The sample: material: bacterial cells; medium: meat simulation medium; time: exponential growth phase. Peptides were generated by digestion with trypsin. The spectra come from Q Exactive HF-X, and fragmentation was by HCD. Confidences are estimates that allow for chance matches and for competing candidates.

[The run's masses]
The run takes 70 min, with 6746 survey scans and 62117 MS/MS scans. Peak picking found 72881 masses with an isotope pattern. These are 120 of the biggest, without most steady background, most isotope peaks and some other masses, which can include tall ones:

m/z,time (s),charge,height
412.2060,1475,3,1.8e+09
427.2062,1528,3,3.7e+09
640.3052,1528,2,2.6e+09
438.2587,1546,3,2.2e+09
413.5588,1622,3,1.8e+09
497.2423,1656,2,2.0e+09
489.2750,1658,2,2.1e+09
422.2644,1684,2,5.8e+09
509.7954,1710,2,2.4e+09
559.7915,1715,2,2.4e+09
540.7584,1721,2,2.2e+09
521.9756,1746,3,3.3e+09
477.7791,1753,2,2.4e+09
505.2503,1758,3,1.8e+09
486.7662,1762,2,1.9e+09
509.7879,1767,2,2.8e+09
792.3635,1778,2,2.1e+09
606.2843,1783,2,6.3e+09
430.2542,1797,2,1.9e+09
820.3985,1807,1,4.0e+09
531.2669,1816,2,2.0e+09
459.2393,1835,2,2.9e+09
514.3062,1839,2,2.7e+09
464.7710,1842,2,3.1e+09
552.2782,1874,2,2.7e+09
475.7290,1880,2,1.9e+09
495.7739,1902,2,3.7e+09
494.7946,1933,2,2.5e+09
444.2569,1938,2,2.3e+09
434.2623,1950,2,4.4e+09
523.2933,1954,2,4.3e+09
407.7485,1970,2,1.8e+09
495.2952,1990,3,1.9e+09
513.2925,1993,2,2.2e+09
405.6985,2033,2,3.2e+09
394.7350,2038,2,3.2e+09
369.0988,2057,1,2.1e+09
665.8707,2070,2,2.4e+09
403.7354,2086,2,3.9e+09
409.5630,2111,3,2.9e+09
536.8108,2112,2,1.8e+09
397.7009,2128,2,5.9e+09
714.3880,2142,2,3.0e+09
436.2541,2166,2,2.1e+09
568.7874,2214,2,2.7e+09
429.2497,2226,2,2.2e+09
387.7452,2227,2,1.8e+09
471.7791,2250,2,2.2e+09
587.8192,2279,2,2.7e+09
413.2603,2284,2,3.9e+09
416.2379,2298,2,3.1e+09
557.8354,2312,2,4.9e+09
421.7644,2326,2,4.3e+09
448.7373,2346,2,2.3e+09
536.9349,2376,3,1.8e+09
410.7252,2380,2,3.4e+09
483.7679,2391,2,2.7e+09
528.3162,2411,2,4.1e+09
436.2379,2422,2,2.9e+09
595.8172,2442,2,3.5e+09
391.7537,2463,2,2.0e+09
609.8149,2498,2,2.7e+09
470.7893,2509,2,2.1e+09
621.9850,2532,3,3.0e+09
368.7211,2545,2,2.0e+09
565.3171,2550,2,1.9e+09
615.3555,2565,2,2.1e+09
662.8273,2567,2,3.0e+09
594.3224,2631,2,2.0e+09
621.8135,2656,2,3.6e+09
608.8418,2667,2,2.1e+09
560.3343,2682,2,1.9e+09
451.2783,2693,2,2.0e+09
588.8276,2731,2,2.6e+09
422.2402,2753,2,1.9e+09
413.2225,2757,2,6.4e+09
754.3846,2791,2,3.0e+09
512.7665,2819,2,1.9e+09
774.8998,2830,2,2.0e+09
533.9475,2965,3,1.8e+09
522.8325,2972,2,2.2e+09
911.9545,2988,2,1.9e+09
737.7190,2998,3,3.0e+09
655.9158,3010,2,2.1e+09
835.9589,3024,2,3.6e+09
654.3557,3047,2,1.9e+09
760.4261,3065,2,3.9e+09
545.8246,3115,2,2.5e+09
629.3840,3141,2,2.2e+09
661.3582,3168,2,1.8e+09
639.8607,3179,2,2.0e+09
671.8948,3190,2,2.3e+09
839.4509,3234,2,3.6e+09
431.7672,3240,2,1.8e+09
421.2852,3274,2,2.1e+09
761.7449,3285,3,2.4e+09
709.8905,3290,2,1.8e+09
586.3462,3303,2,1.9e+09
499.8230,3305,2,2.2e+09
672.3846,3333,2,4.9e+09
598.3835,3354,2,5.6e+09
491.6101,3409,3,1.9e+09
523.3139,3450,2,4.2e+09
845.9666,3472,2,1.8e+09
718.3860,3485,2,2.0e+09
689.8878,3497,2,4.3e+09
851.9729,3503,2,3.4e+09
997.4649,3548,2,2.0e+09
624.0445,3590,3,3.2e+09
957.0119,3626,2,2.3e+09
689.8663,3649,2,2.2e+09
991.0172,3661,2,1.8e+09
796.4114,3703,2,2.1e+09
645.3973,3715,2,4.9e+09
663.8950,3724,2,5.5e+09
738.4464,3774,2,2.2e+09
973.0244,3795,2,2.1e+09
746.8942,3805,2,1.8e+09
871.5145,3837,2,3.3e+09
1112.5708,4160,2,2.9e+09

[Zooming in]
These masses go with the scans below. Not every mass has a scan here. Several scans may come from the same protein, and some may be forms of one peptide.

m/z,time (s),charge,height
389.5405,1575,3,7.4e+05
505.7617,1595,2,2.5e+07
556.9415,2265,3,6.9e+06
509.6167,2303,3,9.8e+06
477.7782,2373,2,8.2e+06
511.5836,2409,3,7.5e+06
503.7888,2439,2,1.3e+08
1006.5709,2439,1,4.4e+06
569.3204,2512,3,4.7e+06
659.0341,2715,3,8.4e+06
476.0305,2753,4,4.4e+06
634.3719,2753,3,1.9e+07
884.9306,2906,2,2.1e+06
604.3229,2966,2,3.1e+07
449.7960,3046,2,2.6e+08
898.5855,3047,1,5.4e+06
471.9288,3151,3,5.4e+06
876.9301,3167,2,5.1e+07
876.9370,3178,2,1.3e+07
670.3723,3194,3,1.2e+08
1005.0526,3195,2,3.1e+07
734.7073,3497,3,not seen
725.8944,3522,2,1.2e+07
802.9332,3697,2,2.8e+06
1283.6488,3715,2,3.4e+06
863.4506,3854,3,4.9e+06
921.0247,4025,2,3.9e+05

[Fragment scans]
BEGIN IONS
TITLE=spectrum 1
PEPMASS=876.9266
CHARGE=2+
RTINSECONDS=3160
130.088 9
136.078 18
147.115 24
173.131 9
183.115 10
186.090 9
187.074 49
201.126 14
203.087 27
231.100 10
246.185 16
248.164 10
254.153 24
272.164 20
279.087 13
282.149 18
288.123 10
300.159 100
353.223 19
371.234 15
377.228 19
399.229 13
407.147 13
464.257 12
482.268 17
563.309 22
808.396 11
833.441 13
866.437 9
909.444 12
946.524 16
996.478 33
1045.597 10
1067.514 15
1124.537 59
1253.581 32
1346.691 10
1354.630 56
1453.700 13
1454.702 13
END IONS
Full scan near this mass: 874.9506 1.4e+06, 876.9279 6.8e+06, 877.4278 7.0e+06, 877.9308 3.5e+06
Top hit: EGIVTEGASTNMWMVK
Probability: 99%
Next best: none
Peak annotations: 130.088 (y1-NH3), 147.115 (y1), 173.131 (internal-VT-CO), 183.115 (internal-VT-H2O), 187.074 (b2), 201.126 (internal-VT), 231.100 (internal-TE), 246.185 (y2), 272.164 (a3), 282.149 (b3-H2O), 288.123 (internal-TEG), 300.159 (b3), 371.234 (a4), 377.228 (y3), 399.229 (b4), 482.268 (b5-H2O), 563.309 (y4), 808.396 (y6), 909.444 (y7), 996.478 (y8), 1067.514 (y9), 1124.537 (y10), 1253.581 (y11), 1354.630 (y12), 1453.700 (y13), 1454.702 (y13 isotope)
Further peaks fit a co-eluting peptide: M[Oxidation]MQDGEVLDIDEITK, charge 2, m/z 876.92; its peaks: 248.164 (y2), 279.087 (b2), 407.147 (b3), 833.441 (y7), 946.524 (y8), 1045.597 (y9), 1346.691 (y12)

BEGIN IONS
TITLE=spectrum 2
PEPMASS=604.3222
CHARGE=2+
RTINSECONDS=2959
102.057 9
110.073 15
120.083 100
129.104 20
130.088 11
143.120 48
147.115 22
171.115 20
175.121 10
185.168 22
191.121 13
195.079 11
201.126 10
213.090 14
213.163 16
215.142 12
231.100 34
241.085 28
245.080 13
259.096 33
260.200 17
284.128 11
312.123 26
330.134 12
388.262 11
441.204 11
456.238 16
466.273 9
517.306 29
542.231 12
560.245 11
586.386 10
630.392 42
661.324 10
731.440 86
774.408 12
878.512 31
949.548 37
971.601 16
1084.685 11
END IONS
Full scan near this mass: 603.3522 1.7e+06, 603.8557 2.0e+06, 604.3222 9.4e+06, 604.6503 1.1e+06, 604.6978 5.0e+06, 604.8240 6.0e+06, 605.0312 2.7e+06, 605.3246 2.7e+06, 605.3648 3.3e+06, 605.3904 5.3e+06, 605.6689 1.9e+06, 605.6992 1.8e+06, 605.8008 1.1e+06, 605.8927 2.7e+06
Top hit: EEAFTLEQLK
Probability: 99%
Next best: none
Peak annotations: 102.057 (a1), 120.083 (immonium F), 129.104 (y1-H2O), 130.088 (y1-NH3), 147.115 (y1), 215.142 (internal-TL), 231.100 (a2), 241.085 (b2-H2O), 259.096 (b2), 260.200 (y2), 312.123 (b3-H2O), 330.134 (b3), 388.262 (y3), 466.273 (y8-H2O^2+), 517.306 (y4), 560.245 (b5-H2O), 630.392 (y5), 731.440 (y6), 878.512 (y7), 949.548 (y8)

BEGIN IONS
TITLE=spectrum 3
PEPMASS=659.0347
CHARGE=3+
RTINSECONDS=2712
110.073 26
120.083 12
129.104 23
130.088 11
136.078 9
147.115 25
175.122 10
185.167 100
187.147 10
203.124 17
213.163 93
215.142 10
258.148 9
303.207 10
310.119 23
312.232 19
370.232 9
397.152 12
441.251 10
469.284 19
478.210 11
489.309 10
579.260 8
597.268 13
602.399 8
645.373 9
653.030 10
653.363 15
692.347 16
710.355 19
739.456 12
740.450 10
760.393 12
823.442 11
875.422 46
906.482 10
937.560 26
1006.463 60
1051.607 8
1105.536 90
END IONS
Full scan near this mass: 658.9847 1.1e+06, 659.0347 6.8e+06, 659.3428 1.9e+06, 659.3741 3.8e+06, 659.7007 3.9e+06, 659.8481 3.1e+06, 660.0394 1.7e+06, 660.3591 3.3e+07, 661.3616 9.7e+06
Top hit: DGHSVTILTNPTHITIQK
Probability: 99%
Next best: none
Peak annotations: 110.073 (immonium H), 129.104 (y1-H2O), 130.088 (y1-NH3), 147.115 (y1), 258.148 (y2-NH3), 310.119 (b3), 370.232 (y6^2+), 397.152 (b4), 469.284 (y8^2+), 478.210 (b5-H2O), 489.309 (y4), 579.260 (b6-H2O), 597.268 (b6), 602.399 (y5), 653.030 (precursor-H2O^3+), 653.363 (precursor-NH3^3+), 692.347 (b7-H2O), 710.355 (b7), 739.456 (y6), 823.442 (b8), 906.482 (b9-H2O), 937.560 (y8), 1051.607 (y9)

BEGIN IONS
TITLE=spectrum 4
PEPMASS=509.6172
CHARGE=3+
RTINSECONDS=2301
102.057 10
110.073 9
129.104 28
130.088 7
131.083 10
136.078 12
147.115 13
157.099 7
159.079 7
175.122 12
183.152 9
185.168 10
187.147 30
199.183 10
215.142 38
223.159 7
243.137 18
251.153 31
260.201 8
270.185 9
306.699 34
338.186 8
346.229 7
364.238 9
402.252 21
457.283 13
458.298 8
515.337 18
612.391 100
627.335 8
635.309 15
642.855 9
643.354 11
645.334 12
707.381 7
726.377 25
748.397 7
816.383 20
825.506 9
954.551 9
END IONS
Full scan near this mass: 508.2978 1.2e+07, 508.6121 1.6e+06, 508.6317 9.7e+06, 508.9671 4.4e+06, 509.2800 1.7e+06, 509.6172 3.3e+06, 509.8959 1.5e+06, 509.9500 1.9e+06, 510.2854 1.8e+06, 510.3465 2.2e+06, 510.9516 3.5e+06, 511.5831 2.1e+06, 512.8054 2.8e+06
Top hit: LEDSKENVPLINR
Probability: 99%
Next best: none
Peak annotations: 102.057 (immonium E), 175.122 (y1), 215.142 (a2), 243.137 (b2), 306.699 (y5^2+), 402.252 (y3), 515.337 (y4), 612.391 (y5), 642.855 (y11^2+), 643.354 (y11^2+ isotope), 707.381 (y12^2+), 816.383 (b7), 825.506 (y7), 954.551 (y8)

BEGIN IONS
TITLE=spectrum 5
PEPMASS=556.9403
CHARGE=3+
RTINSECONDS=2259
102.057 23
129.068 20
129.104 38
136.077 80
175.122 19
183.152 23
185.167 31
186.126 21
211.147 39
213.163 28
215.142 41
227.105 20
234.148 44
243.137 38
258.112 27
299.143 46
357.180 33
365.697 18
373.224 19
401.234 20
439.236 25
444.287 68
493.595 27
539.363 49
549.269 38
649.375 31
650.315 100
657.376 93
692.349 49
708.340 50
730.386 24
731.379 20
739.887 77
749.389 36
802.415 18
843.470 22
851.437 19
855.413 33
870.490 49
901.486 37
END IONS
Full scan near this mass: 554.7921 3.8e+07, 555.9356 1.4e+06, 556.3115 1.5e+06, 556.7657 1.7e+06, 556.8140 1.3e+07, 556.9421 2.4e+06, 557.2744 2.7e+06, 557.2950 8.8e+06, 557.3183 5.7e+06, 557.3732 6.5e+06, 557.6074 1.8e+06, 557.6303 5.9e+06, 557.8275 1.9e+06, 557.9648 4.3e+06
Top hit: SKFDNPEDSPIYTR
Probability: 90%
Next best: none
Peak annotations: 136.077 (immonium Y), 175.122 (y1), 439.236 (y3), 649.375 (y5), 851.437 (y7)

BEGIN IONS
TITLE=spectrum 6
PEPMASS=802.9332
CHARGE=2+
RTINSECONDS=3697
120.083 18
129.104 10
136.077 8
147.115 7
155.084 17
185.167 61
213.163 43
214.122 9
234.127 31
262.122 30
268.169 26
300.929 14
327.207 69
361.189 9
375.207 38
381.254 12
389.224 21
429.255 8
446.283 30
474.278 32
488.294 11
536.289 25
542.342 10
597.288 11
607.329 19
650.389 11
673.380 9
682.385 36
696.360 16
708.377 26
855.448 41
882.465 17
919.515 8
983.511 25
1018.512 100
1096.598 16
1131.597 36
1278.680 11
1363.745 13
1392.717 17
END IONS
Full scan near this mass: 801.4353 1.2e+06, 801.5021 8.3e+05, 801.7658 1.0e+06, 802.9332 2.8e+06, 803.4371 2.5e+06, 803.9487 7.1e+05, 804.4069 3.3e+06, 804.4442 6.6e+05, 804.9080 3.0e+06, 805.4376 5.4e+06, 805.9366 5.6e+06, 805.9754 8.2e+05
Top hit: LVNFIYFTAFNQK
Probability: 90%
Next best: none
Peak annotations: 120.083 (immonium F), 129.104 (y1-H2O), 136.077 (immonium Y), 147.115 (y1), 185.167 (a2), 213.163 (b2), 214.122 (internal-VN), 234.127 (internal-NF-CO), 262.122 (internal-NF), 327.207 (b3), 361.189 (internal-VNF), 375.207 (internal-NFI), 446.283 (a4), 474.278 (b4), 536.289 (y4), 607.329 (y5), 708.377 (y6), 855.448 (y7), 1018.512 (y8), 1131.597 (y9), 1278.680 (y10), 1392.717 (y11)

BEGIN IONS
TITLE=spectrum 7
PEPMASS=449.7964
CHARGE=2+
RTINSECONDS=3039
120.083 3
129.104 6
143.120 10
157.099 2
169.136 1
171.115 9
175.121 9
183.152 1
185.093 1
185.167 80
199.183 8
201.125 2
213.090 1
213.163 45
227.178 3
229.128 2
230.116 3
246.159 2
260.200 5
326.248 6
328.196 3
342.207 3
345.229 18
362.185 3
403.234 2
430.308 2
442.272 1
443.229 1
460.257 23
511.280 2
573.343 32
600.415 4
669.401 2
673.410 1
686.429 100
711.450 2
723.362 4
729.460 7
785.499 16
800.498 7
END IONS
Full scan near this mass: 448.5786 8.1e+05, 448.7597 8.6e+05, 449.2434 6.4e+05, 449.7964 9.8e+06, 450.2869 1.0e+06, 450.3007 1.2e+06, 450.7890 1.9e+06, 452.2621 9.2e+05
Top hit: IVLLDVAR
Probability: 99%
Next best: none
Peak annotations: 175.121 (y1), 185.167 (a2), 199.183 (internal-LL-CO), 213.163 (b2), 227.178 (internal-LL), 246.159 (y2), 326.248 (b3), 342.207 (internal-LLD), 345.229 (y3), 443.229 (y4-NH3), 460.257 (y4), 573.343 (y5), 669.401 (y6-NH3), 686.429 (y6), 785.499 (y7)
Further peaks fit a co-eluting peptide: VAEGLGIKI, charge 2, m/z 450.29; its peaks: 171.115 (b2), 260.200 (y2), 430.308 (y4), 600.415 (y6), 729.460 (y7), 800.498 (y8)

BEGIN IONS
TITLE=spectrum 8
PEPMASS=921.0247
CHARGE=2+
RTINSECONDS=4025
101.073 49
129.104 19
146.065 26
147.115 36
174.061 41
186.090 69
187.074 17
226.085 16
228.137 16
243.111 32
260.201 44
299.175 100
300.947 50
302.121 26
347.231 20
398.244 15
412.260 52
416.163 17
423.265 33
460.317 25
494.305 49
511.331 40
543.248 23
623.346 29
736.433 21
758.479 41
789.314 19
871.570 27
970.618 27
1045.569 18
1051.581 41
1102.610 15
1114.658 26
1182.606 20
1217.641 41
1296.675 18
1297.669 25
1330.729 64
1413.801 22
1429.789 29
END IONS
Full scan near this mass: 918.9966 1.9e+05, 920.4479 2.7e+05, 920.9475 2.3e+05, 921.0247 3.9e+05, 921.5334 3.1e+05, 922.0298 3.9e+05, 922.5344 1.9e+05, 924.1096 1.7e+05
Top hit: ANILVIDDGEDILSIIK
Probability: 90%
Next best: none
Peak annotations: 129.104 (y1-H2O), 147.115 (y1), 186.090 (b2), 187.074 (internal-GE), 228.137 (internal-NI), 260.201 (y2), 299.175 (b3), 412.260 (b4), 460.317 (y4), 494.305 (b5-NH3), 511.331 (b5), 1102.610 (y10), 1217.641 (y11), 1330.729 (y12), 1429.789 (y13)

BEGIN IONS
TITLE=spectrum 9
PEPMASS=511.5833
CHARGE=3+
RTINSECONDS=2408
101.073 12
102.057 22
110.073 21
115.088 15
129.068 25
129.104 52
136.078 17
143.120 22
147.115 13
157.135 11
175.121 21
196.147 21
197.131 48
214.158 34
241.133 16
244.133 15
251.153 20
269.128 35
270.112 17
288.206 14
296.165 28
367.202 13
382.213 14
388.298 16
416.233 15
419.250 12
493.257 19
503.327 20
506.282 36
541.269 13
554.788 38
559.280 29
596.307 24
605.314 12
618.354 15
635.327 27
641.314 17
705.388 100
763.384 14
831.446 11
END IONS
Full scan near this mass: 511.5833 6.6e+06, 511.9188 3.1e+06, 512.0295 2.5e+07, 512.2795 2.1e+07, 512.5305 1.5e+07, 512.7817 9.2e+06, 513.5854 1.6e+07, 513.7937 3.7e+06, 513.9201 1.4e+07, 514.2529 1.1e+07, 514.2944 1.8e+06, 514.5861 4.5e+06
Top hit: LHFNEEQESMIR
Probability: 99%
Next best: none
Peak annotations: 101.073 (immonium Q), 102.057 (immonium E), 110.073 (immonium H), 175.121 (y1), 251.153 (b2), 288.206 (y2), 419.250 (y3), 506.282 (y4), 635.327 (y5), 641.314 (b5), 763.384 (y6)

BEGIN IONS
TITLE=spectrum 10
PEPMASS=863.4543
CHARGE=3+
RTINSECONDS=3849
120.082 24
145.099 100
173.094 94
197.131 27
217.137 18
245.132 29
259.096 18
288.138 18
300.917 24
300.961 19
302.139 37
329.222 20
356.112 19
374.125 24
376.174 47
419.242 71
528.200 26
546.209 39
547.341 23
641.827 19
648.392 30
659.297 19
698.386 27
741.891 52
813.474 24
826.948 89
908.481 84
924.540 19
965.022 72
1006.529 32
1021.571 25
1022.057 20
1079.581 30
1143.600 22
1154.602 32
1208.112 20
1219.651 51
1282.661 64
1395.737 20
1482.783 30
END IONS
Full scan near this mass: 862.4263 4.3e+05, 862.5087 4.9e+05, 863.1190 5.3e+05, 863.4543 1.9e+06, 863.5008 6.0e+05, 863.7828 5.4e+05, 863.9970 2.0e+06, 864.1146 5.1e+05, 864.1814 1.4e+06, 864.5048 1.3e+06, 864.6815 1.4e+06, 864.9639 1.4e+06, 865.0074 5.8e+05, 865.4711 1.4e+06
Top hit: TAEEDILYGLSLGADDYLTKPFR at M+1
Probability: 99%
Next best: none
Peak annotations: 120.082 (immonium F), 145.099 (a2), 173.094 (b2), 217.137 (internal-PF-CO), 245.132 (internal-PF), 259.096 (internal-EE), 302.139 (b3), 356.112 (internal-EED-H2O), 374.125 (internal-EED), 419.242 (y3), 528.200 (b5-H2O), 546.209 (b5), 547.341 (y4), 641.827 (y11^2+), 648.392 (y5), 659.297 (b6), 741.891 (y13^2+), 826.948 (y15^2+), 908.481 (y16^2+), 924.540 (y7), 965.022 (y17^2+), 1021.571 (y18^2+), 1143.600 (y20^2+), 1154.602 (y9), 1208.112 (y21^2+), 1282.661 (y11), 1395.737 (y12), 1482.783 (y13)

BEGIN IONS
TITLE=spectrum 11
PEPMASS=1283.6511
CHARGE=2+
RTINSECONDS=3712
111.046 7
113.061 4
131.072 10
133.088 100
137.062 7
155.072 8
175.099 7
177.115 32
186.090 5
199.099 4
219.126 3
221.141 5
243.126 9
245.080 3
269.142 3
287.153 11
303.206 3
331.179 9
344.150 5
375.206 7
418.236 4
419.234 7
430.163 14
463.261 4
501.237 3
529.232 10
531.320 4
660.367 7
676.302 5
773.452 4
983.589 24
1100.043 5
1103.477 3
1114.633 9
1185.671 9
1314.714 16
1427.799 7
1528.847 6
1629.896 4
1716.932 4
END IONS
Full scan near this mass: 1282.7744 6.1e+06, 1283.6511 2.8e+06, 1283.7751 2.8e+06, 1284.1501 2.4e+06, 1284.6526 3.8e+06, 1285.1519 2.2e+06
Top hit: NADEVFSSSTTIEAMPIIEIDGVK
Probability: 99%
Next best: none
Peak annotations: 186.090 (b2), 303.206 (y3), 344.150 (internal-DEV), 418.236 (y4), 430.163 (b4), 501.237 (a5), 529.232 (b5), 531.320 (y5), 660.367 (y6), 676.302 (b6), 773.452 (y7), 983.589 (y9), 1114.633 (y10), 1185.671 (y11), 1314.714 (y12), 1427.799 (y13), 1528.847 (y14), 1629.896 (y15), 1716.932 (y16)

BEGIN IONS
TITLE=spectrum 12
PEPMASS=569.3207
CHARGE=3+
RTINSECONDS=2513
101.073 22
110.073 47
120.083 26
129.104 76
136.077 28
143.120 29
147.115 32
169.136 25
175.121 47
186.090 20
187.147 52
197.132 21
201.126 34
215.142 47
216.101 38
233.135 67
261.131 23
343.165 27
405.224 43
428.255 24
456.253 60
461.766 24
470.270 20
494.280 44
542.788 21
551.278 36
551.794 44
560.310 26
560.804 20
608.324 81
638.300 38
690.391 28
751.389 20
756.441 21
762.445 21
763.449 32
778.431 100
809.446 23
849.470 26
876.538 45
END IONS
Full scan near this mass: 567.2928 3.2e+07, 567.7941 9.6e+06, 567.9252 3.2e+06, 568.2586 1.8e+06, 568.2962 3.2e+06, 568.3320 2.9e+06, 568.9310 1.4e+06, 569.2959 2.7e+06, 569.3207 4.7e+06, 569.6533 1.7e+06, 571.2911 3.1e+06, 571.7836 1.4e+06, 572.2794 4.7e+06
Top hit: KLSEIGQTAGLNGVYR
Probability: 90%
Next best: none
Peak annotations: 101.073 (immonium Q), 136.077 (immonium Y), 175.121 (y1), 456.253 (b9-NH3^2+), 494.280 (y4), 608.324 (y5), 756.441 (b7), 778.431 (y7), 849.470 (y8)

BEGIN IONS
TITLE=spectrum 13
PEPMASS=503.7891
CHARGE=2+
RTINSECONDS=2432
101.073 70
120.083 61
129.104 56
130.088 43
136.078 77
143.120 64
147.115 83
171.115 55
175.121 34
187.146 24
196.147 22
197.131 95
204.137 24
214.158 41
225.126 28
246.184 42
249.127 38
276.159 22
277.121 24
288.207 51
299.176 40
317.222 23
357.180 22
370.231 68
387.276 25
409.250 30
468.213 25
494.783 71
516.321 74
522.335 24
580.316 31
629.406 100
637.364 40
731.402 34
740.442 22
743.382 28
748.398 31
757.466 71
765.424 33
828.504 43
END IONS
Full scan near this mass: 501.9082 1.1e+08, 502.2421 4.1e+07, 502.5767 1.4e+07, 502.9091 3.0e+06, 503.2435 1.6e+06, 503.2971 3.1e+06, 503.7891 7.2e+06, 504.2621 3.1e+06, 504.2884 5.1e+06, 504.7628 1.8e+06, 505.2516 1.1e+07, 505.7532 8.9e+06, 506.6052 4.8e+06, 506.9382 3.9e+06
Top hit: QLQDLYVK
Probability: 99%
Next best: none
Peak annotations: 101.073 (a1), 129.104 (y1-H2O), 130.088 (y1-NH3), 136.078 (immonium Y), 147.115 (y1), 214.158 (a2), 225.126 (b2-NH3), 246.184 (y2), 357.180 (internal-LQD), 409.250 (y3), 468.213 (b4-NH3), 494.783 (precursor-H2O^2+), 522.335 (y4), 580.316 (b5-H2O), 637.364 (y5), 743.382 (b6-H2O), 748.398 (y6-NH3), 765.424 (y6)

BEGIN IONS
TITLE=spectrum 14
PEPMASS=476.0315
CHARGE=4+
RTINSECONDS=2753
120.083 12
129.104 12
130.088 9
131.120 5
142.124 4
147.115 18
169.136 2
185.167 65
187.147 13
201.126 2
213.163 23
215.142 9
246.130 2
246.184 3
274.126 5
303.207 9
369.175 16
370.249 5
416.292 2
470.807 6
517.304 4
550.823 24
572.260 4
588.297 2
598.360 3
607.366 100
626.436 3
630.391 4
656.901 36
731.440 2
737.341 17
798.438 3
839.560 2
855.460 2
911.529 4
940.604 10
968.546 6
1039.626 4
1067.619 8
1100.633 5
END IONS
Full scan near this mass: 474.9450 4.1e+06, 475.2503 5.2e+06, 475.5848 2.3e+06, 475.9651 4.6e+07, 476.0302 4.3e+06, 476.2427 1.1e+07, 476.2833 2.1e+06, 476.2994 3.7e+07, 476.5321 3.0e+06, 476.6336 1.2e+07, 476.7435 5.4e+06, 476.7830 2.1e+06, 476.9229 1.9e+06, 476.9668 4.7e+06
Relative to scan 2, the neutral mass is about 693.47 Da heavier. Shared peaks include scan 2's y1, y4, y5 and y6.
Top hit: KAGIPVKEEAFTLEQLK
Probability: 90%
Next best: none
Peak annotations: 120.083 (immonium F), 129.104 (y1-H2O), 130.088 (y1-NH3), 147.115 (y1), 370.249 (b4), 517.304 (y4), 630.391 (y5), 731.440 (y6)
Further peaks fit a co-eluting peptide: IVLC[Carbamidomethyl]TGRPLIGVK, charge 3, m/z 475.97; its peaks: 213.163 (b2), 246.184 (y2), 303.207 (y3), 416.292 (y4), 626.436 (y6), 839.560 (y8), 940.604 (y9), 1100.633 (y10)

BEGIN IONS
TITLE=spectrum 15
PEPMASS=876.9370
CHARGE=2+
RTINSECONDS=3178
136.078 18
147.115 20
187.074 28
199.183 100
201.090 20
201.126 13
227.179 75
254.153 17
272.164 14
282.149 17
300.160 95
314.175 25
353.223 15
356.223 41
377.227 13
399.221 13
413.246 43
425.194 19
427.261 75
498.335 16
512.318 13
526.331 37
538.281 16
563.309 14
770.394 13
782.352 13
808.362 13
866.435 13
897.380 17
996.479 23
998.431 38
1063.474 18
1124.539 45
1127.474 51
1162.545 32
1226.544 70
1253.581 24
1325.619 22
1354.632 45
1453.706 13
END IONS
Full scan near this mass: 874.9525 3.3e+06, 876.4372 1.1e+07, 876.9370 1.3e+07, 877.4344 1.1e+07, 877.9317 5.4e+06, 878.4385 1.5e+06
Same precursor as scan 1 and at about the same time. Recurring here: scan 1's y1, y3, y4, y8, y10, y11, y12 and y13.
Top hit: EGIVTEGASTNMWMVK
Probability: 90%
Next best: none
Peak annotations: 147.115 (y1), 187.074 (b2), 272.164 (a3), 282.149 (b3-H2O), 300.160 (b3), 377.227 (y3), 563.309 (y4), 996.479 (y8), 1124.539 (y10), 1253.581 (y11), 1354.632 (y12), 1453.706 (y13)
Further peaks fit a co-eluting peptide: LIEAVVETDEDLM[Oxidation]MK, charge 2, m/z 876.43; its peaks: 227.179 (b2), 356.223 (b3), 425.194 (y3), 427.261 (b4), 526.331 (b5), 538.281 (y4), 782.352 (y6), 897.380 (y7), 998.431 (y8), 1127.474 (y9), 1226.544 (y10), 1325.619 (y11)

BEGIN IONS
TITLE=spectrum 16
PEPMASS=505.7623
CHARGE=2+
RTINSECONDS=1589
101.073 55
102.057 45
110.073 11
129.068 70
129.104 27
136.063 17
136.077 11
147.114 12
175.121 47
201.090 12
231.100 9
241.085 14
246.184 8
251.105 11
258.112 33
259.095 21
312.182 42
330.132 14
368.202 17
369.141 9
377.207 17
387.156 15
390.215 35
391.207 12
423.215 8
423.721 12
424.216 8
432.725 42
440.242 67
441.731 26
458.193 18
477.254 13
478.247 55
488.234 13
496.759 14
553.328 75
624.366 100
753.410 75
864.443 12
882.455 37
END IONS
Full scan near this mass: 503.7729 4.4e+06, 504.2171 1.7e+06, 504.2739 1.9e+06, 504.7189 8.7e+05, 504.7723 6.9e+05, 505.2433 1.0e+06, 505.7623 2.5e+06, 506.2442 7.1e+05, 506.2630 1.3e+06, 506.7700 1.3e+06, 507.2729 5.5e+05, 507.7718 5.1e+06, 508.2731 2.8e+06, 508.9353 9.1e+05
Top hit: GAEEAIQHR
Probability: 99%
Next best: none
Peak annotations: 101.073 (a2), 102.057 (immonium E), 110.073 (immonium H), 129.068 (b2), 175.121 (y1), 201.090 (internal-AE), 231.100 (internal-EE-CO), 241.085 (internal-EE-H2O), 258.112 (b3), 259.095 (internal-EE), 312.182 (y2), 330.132 (internal-AEE), 368.202 (y6-H2O^2+), 369.141 (b4-H2O), 377.207 (y6^2+), 387.156 (b4), 423.215 (y3-NH3), 432.725 (y7-H2O^2+), 440.242 (y3), 441.731 (y7^2+), 458.193 (b5), 477.254 (y8^2+), 496.759 (precursor-H2O^2+), 553.328 (y4), 624.366 (y5), 753.410 (y6), 864.443 (y7-H2O), 882.455 (y7)

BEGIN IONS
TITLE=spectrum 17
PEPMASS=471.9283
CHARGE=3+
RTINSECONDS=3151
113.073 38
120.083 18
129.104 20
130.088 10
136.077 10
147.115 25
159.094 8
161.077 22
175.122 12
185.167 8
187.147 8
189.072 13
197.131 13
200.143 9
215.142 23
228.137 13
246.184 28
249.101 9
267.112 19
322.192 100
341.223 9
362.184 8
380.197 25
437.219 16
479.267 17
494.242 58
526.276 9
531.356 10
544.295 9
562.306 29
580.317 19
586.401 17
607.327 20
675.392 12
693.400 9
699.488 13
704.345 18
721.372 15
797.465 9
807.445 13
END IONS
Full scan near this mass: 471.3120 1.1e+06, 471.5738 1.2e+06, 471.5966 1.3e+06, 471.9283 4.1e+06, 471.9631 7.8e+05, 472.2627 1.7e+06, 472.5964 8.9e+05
Top hit: EHLVTLNLGDFR
Probability: 99%
Next best: none
Peak annotations: 120.083 (immonium F), 175.122 (y1), 187.147 (internal-TL-CO), 197.131 (internal-TL-H2O), 200.143 (internal-LN-CO), 215.142 (internal-TL), 228.137 (internal-LN), 249.101 (b2-H2O), 267.112 (b2), 322.192 (y2), 341.223 (internal-LNL), 362.184 (b3-H2O), 380.197 (b3), 437.219 (y3), 479.267 (b4), 494.242 (y4), 562.306 (b5-H2O), 580.317 (b5), 607.327 (y5), 675.392 (b6-H2O), 693.400 (b6), 704.345 (y6-NH3), 721.372 (y6), 807.445 (b7)

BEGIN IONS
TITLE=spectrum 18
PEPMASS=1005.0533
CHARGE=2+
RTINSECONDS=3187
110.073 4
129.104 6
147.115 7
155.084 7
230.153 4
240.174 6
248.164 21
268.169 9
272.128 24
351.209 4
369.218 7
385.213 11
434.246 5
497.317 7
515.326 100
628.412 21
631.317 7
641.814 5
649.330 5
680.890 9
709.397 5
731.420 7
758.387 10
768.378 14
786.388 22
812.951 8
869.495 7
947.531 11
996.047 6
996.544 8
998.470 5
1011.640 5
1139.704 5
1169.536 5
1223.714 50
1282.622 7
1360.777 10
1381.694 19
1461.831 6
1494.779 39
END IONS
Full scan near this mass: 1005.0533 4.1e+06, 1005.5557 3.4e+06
Top hit: DGVIYTHPDGNLVLPGITK
Probability: 99%
Next best: none
Peak annotations: 110.073 (immonium H), 129.104 (y1-H2O), 147.115 (y1), 155.084 (internal-PG), 230.153 (y2-H2O), 248.164 (y2), 268.169 (internal-LPG), 272.128 (b3), 369.218 (internal-PGIT), 385.213 (b4), 497.317 (y5-H2O), 515.326 (y5), 628.412 (y6), 631.317 (b6-H2O), 641.814 (b12^2+), 649.330 (b6), 680.890 (y13^2+), 731.420 (y14^2+), 768.378 (b7-H2O), 786.388 (b7), 812.951 (y15^2+), 869.495 (y16^2+), 947.531 (y18^2+), 996.047 (precursor-H2O^2+), 996.544 (precursor-NH3^2+), 998.470 (b9), 1011.640 (y10), 1169.536 (b11), 1223.714 (y12), 1282.622 (b12), 1360.777 (y13), 1381.694 (b13), 1461.831 (y14), 1494.779 (b14)

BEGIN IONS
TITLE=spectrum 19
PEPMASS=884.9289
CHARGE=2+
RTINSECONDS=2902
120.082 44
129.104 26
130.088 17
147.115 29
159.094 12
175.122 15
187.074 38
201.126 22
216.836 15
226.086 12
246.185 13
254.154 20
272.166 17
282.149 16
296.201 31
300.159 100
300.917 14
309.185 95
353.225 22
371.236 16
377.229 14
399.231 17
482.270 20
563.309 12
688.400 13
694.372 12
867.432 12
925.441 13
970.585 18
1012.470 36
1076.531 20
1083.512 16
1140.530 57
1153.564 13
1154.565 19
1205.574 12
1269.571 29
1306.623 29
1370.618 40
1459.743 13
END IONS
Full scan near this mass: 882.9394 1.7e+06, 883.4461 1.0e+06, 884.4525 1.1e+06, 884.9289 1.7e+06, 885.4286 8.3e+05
Relative to scan 15, this peptide measures about 15.98 Da heavier. The peaks in common include that scan's b2, b3, y1, y3 and y4. Moved by the same mass: that scan's y8 to 1012.470, y10 to 1140.530, y11 to 1269.571, y12 to 1370.618.
Top hit: EGIVTEGASTNM[Oxidation]WMVK
Probability: 99%
Next best: none
Peak annotations: 129.104 (y1-H2O), 130.088 (y1-NH3), 147.115 (y1), 159.094 (immonium W), 187.074 (b2), 201.126 (internal-VT), 246.185 (y2), 272.166 (a3), 282.149 (b3-H2O), 300.159 (b3), 371.236 (a4), 377.229 (y3), 399.231 (b4), 482.270 (b5-H2O), 563.309 (y4), 925.441 (y7), 1012.470 (y8), 1076.531 (y10-CH4SO), 1083.512 (y9), 1140.530 (y10), 1205.574 (y11-CH4SO), 1269.571 (y11), 1306.623 (y12-CH4SO), 1370.618 (y12)

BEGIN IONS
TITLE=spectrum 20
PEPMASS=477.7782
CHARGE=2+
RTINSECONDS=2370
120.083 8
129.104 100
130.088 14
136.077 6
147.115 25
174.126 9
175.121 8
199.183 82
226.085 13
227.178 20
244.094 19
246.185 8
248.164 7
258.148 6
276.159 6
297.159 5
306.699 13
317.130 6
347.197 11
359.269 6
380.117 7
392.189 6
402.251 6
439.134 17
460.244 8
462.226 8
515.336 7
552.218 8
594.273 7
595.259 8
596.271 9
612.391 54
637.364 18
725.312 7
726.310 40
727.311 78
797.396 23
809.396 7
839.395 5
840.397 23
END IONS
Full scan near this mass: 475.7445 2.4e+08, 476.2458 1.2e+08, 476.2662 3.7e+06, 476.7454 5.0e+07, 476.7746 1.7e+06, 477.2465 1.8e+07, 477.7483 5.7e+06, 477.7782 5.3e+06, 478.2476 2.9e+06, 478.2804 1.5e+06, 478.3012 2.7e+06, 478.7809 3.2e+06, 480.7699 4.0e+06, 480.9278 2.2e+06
Compared with scan 4, this peptide measures about 572.29 Da lighter. Recurring here: scan 4's y1, y3, y4, y5 and y5^2+. Moved by the same mass: that scan's b7 to 244.094 (b2 here).
Top hit: ENVPLINR
Probability: 99%
Next best: none
Peak annotations: 175.121 (y1), 226.085 (b2-H2O), 244.094 (b2), 306.699 (y5^2+), 402.251 (y3), 515.336 (y4), 612.391 (y5)

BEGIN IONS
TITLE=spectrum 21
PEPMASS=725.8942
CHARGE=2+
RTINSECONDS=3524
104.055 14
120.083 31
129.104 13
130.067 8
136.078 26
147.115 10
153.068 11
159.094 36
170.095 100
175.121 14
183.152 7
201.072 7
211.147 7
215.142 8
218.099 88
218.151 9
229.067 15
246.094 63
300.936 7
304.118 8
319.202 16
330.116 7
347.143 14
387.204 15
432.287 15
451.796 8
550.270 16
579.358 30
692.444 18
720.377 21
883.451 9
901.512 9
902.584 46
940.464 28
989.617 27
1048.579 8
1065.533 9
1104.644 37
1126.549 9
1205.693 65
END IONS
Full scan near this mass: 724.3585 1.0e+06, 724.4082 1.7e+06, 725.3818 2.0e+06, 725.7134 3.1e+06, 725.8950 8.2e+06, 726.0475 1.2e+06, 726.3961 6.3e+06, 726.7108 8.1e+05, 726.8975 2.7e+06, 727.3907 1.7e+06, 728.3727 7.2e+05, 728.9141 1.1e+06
Top hit: NMTDSPIIFLTAK
Probability: 99%
Next best: none
Peak annotations: 104.055 (immonium M), 120.083 (immonium F), 129.104 (y1-H2O), 147.115 (y1), 183.152 (internal-PI-CO), 211.147 (internal-PI), 215.142 (internal-LT), 218.099 (a2), 218.151 (y2), 229.067 (b2-NH3), 246.094 (b2), 304.118 (internal-TDS), 319.202 (y3), 330.116 (b3-NH3), 347.143 (b3), 432.287 (y4), 451.796 (y8^2+), 579.358 (y5), 692.444 (y6), 902.584 (y8), 989.617 (y9), 1104.644 (y10), 1205.693 (y11)

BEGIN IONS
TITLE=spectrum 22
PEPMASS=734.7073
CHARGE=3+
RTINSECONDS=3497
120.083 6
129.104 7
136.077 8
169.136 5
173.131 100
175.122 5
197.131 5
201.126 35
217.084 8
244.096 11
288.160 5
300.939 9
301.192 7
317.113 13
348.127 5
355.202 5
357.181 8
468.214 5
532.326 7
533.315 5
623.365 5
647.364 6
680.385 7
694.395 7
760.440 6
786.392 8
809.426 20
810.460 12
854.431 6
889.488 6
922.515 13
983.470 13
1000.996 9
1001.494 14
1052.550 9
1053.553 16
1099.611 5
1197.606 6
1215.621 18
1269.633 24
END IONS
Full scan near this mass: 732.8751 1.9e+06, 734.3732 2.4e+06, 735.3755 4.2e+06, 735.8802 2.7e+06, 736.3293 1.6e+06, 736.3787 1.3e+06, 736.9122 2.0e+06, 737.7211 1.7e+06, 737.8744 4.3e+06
Top hit: no reliable match

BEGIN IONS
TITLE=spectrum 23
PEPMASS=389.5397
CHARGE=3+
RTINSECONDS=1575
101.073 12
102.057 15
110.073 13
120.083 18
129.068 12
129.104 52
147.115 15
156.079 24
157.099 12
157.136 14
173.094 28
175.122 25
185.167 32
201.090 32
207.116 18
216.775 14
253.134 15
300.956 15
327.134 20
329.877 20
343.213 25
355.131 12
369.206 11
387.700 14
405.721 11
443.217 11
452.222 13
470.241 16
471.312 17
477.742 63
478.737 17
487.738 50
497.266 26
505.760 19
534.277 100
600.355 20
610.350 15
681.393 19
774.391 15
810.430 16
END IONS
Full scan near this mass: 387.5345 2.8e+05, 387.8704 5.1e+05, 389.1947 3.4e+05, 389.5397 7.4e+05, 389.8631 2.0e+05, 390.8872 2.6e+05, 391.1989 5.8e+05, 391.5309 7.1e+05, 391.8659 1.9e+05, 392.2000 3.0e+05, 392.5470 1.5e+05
Top hit: VGAEEAIQH[Carbamidomethyl]R
Probability: 90%
Next best: none
Peak annotations: 101.073 (immonium Q), 102.057 (immonium E), 110.073 (immonium H), 129.104 (a2), 157.099 (b2), 175.122 (y1), 369.206 (y2), 405.721 (y6^2+), 443.217 (internal-EEAI), 470.241 (y7^2+), 487.738 (b9-H2O^2+), 497.266 (y3), 505.760 (y8^2+), 534.277 (y9^2+), 610.350 (y4), 681.393 (y5), 810.430 (y6)

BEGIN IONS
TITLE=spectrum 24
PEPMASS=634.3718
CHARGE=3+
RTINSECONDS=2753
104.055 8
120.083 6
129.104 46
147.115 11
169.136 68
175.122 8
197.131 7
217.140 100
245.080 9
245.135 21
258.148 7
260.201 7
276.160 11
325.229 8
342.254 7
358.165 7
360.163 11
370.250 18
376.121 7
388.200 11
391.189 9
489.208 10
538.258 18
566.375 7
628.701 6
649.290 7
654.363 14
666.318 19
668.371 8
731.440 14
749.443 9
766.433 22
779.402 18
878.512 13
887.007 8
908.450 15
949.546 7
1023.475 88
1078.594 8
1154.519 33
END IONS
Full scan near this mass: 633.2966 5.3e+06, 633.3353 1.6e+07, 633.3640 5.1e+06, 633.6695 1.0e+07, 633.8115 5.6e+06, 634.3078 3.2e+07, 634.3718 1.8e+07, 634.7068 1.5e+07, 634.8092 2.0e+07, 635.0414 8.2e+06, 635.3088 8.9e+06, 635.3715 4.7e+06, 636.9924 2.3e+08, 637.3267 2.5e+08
Same neutral mass as scan 14, in a different charge state and at about the same time. Shared peaks include scan 14's b4, y1 and y6.
Top hit: KAGIPVKEEAFTLEQLK
Probability: 99%
Next best: none
Peak annotations: 120.083 (immonium F), 129.104 (y1-H2O), 147.115 (y1), 260.201 (y2), 342.254 (a4), 370.250 (b4), 566.375 (b6), 628.701 (precursor-NH3^3+), 668.371 (y11^2+), 731.440 (y6), 766.433 (y13^2+), 878.512 (y7), 887.007 (y16^2+), 949.546 (y8), 1078.594 (y9)
Further peaks fit a co-eluting peptide: IMDEIQFDEK, charge 2, m/z 634.31; its peaks: 245.135 (b2), 276.160 (y2), 360.163 (b3), 391.189 (y3), 489.208 (b4), 538.258 (y4), 666.318 (y5), 779.402 (y6), 908.450 (y7), 1023.475 (y8), 1154.519 (y9)

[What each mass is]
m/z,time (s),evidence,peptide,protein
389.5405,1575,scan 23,VGAEEAIQH[Carbamidomethyl]R,dat
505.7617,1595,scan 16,GAEEAIQHR,dat
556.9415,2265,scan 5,SKFDNPEDSPIYTR,DNA-binding response regulator (A0A7Z8CYR8)
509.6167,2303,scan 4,LEDSKENVPLINR,Bacteriocin immunity protein (A0AAW8RCY6)
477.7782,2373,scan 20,ENVPLINR,Bacteriocin immunity protein (A0AAW8RCY6)
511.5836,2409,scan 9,LHFNEEQESMIR,Bacteriocin immunity protein (A0AAW8RCY6)
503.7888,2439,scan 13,QLQDLYVK,dat
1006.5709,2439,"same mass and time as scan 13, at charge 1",QLQDLYVK,dat
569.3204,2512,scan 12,KLSEIGQTAGLNGVYR,Bacteriocin immunity protein (A0AAW8RCY6)
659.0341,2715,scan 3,DGHSVTILTNPTHITIQK,DNA-binding response regulator (A0A7Z8CYR8)
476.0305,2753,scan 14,KAGIPVKEEAFTLEQLK,dat
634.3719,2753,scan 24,KAGIPVKEEAFTLEQLK,dat
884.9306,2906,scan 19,EGIVTEGASTNM[Oxidation]WMVK,dat
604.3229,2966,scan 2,EEAFTLEQLK,dat
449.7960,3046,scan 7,IVLLDVAR,dat
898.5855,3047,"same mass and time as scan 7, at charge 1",IVLLDVAR,dat
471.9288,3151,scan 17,EHLVTLNLGDFR,DNA-binding response regulator (A0A7Z8CYR8)
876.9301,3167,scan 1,EGIVTEGASTNMWMVK,dat
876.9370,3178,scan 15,EGIVTEGASTNMWMVK,dat
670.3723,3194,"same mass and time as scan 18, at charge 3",DGVIYTHPDGNLVLPGITK,dat
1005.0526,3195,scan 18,DGVIYTHPDGNLVLPGITK,dat
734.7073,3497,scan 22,unknown,-
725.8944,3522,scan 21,NMTDSPIIFLTAK,DNA-binding response regulator (A0A7Z8CYR8)
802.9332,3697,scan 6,LVNFIYFTAFNQK,Bacteriocin immunity protein (A0AAW8RCY6)
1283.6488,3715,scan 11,NADEVFSSSTTIEAMPIIEIDGVK,dat
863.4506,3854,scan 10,TAEEDILYGLSLGADDYLTKPFR at M+1,DNA-binding response regulator (A0A7Z8CYR8)
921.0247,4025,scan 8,ANILVIDDGEDILSIIK,DNA-binding response regulator (A0A7Z8CYR8)

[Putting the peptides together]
- Scans 1, 2, 7, 11, 13, 14, 15, 16, 18, 19, 23 and 24: 9 peptides of D-alanine aminotransferase (dat, A0A7Z8CYZ4). These scans cover residues 164-257 and 269-276 of its 286 residues.
- Scans 3, 5, 8, 10, 17 and 21: 6 peptides of DNA-binding response regulator (CKN69_05540, A0A7Z8CYR8). These scans cover residues 2-18, 24-41, 68-103, 121-132 and 198-211 of its 219 residues.
- Scans 4, 6, 9, 12 and 20: 5 peptides of Bacteriocin immunity protein (MX635_10160, A0AAW8RCY6). These scans cover residues 35-88 of its 97 residues.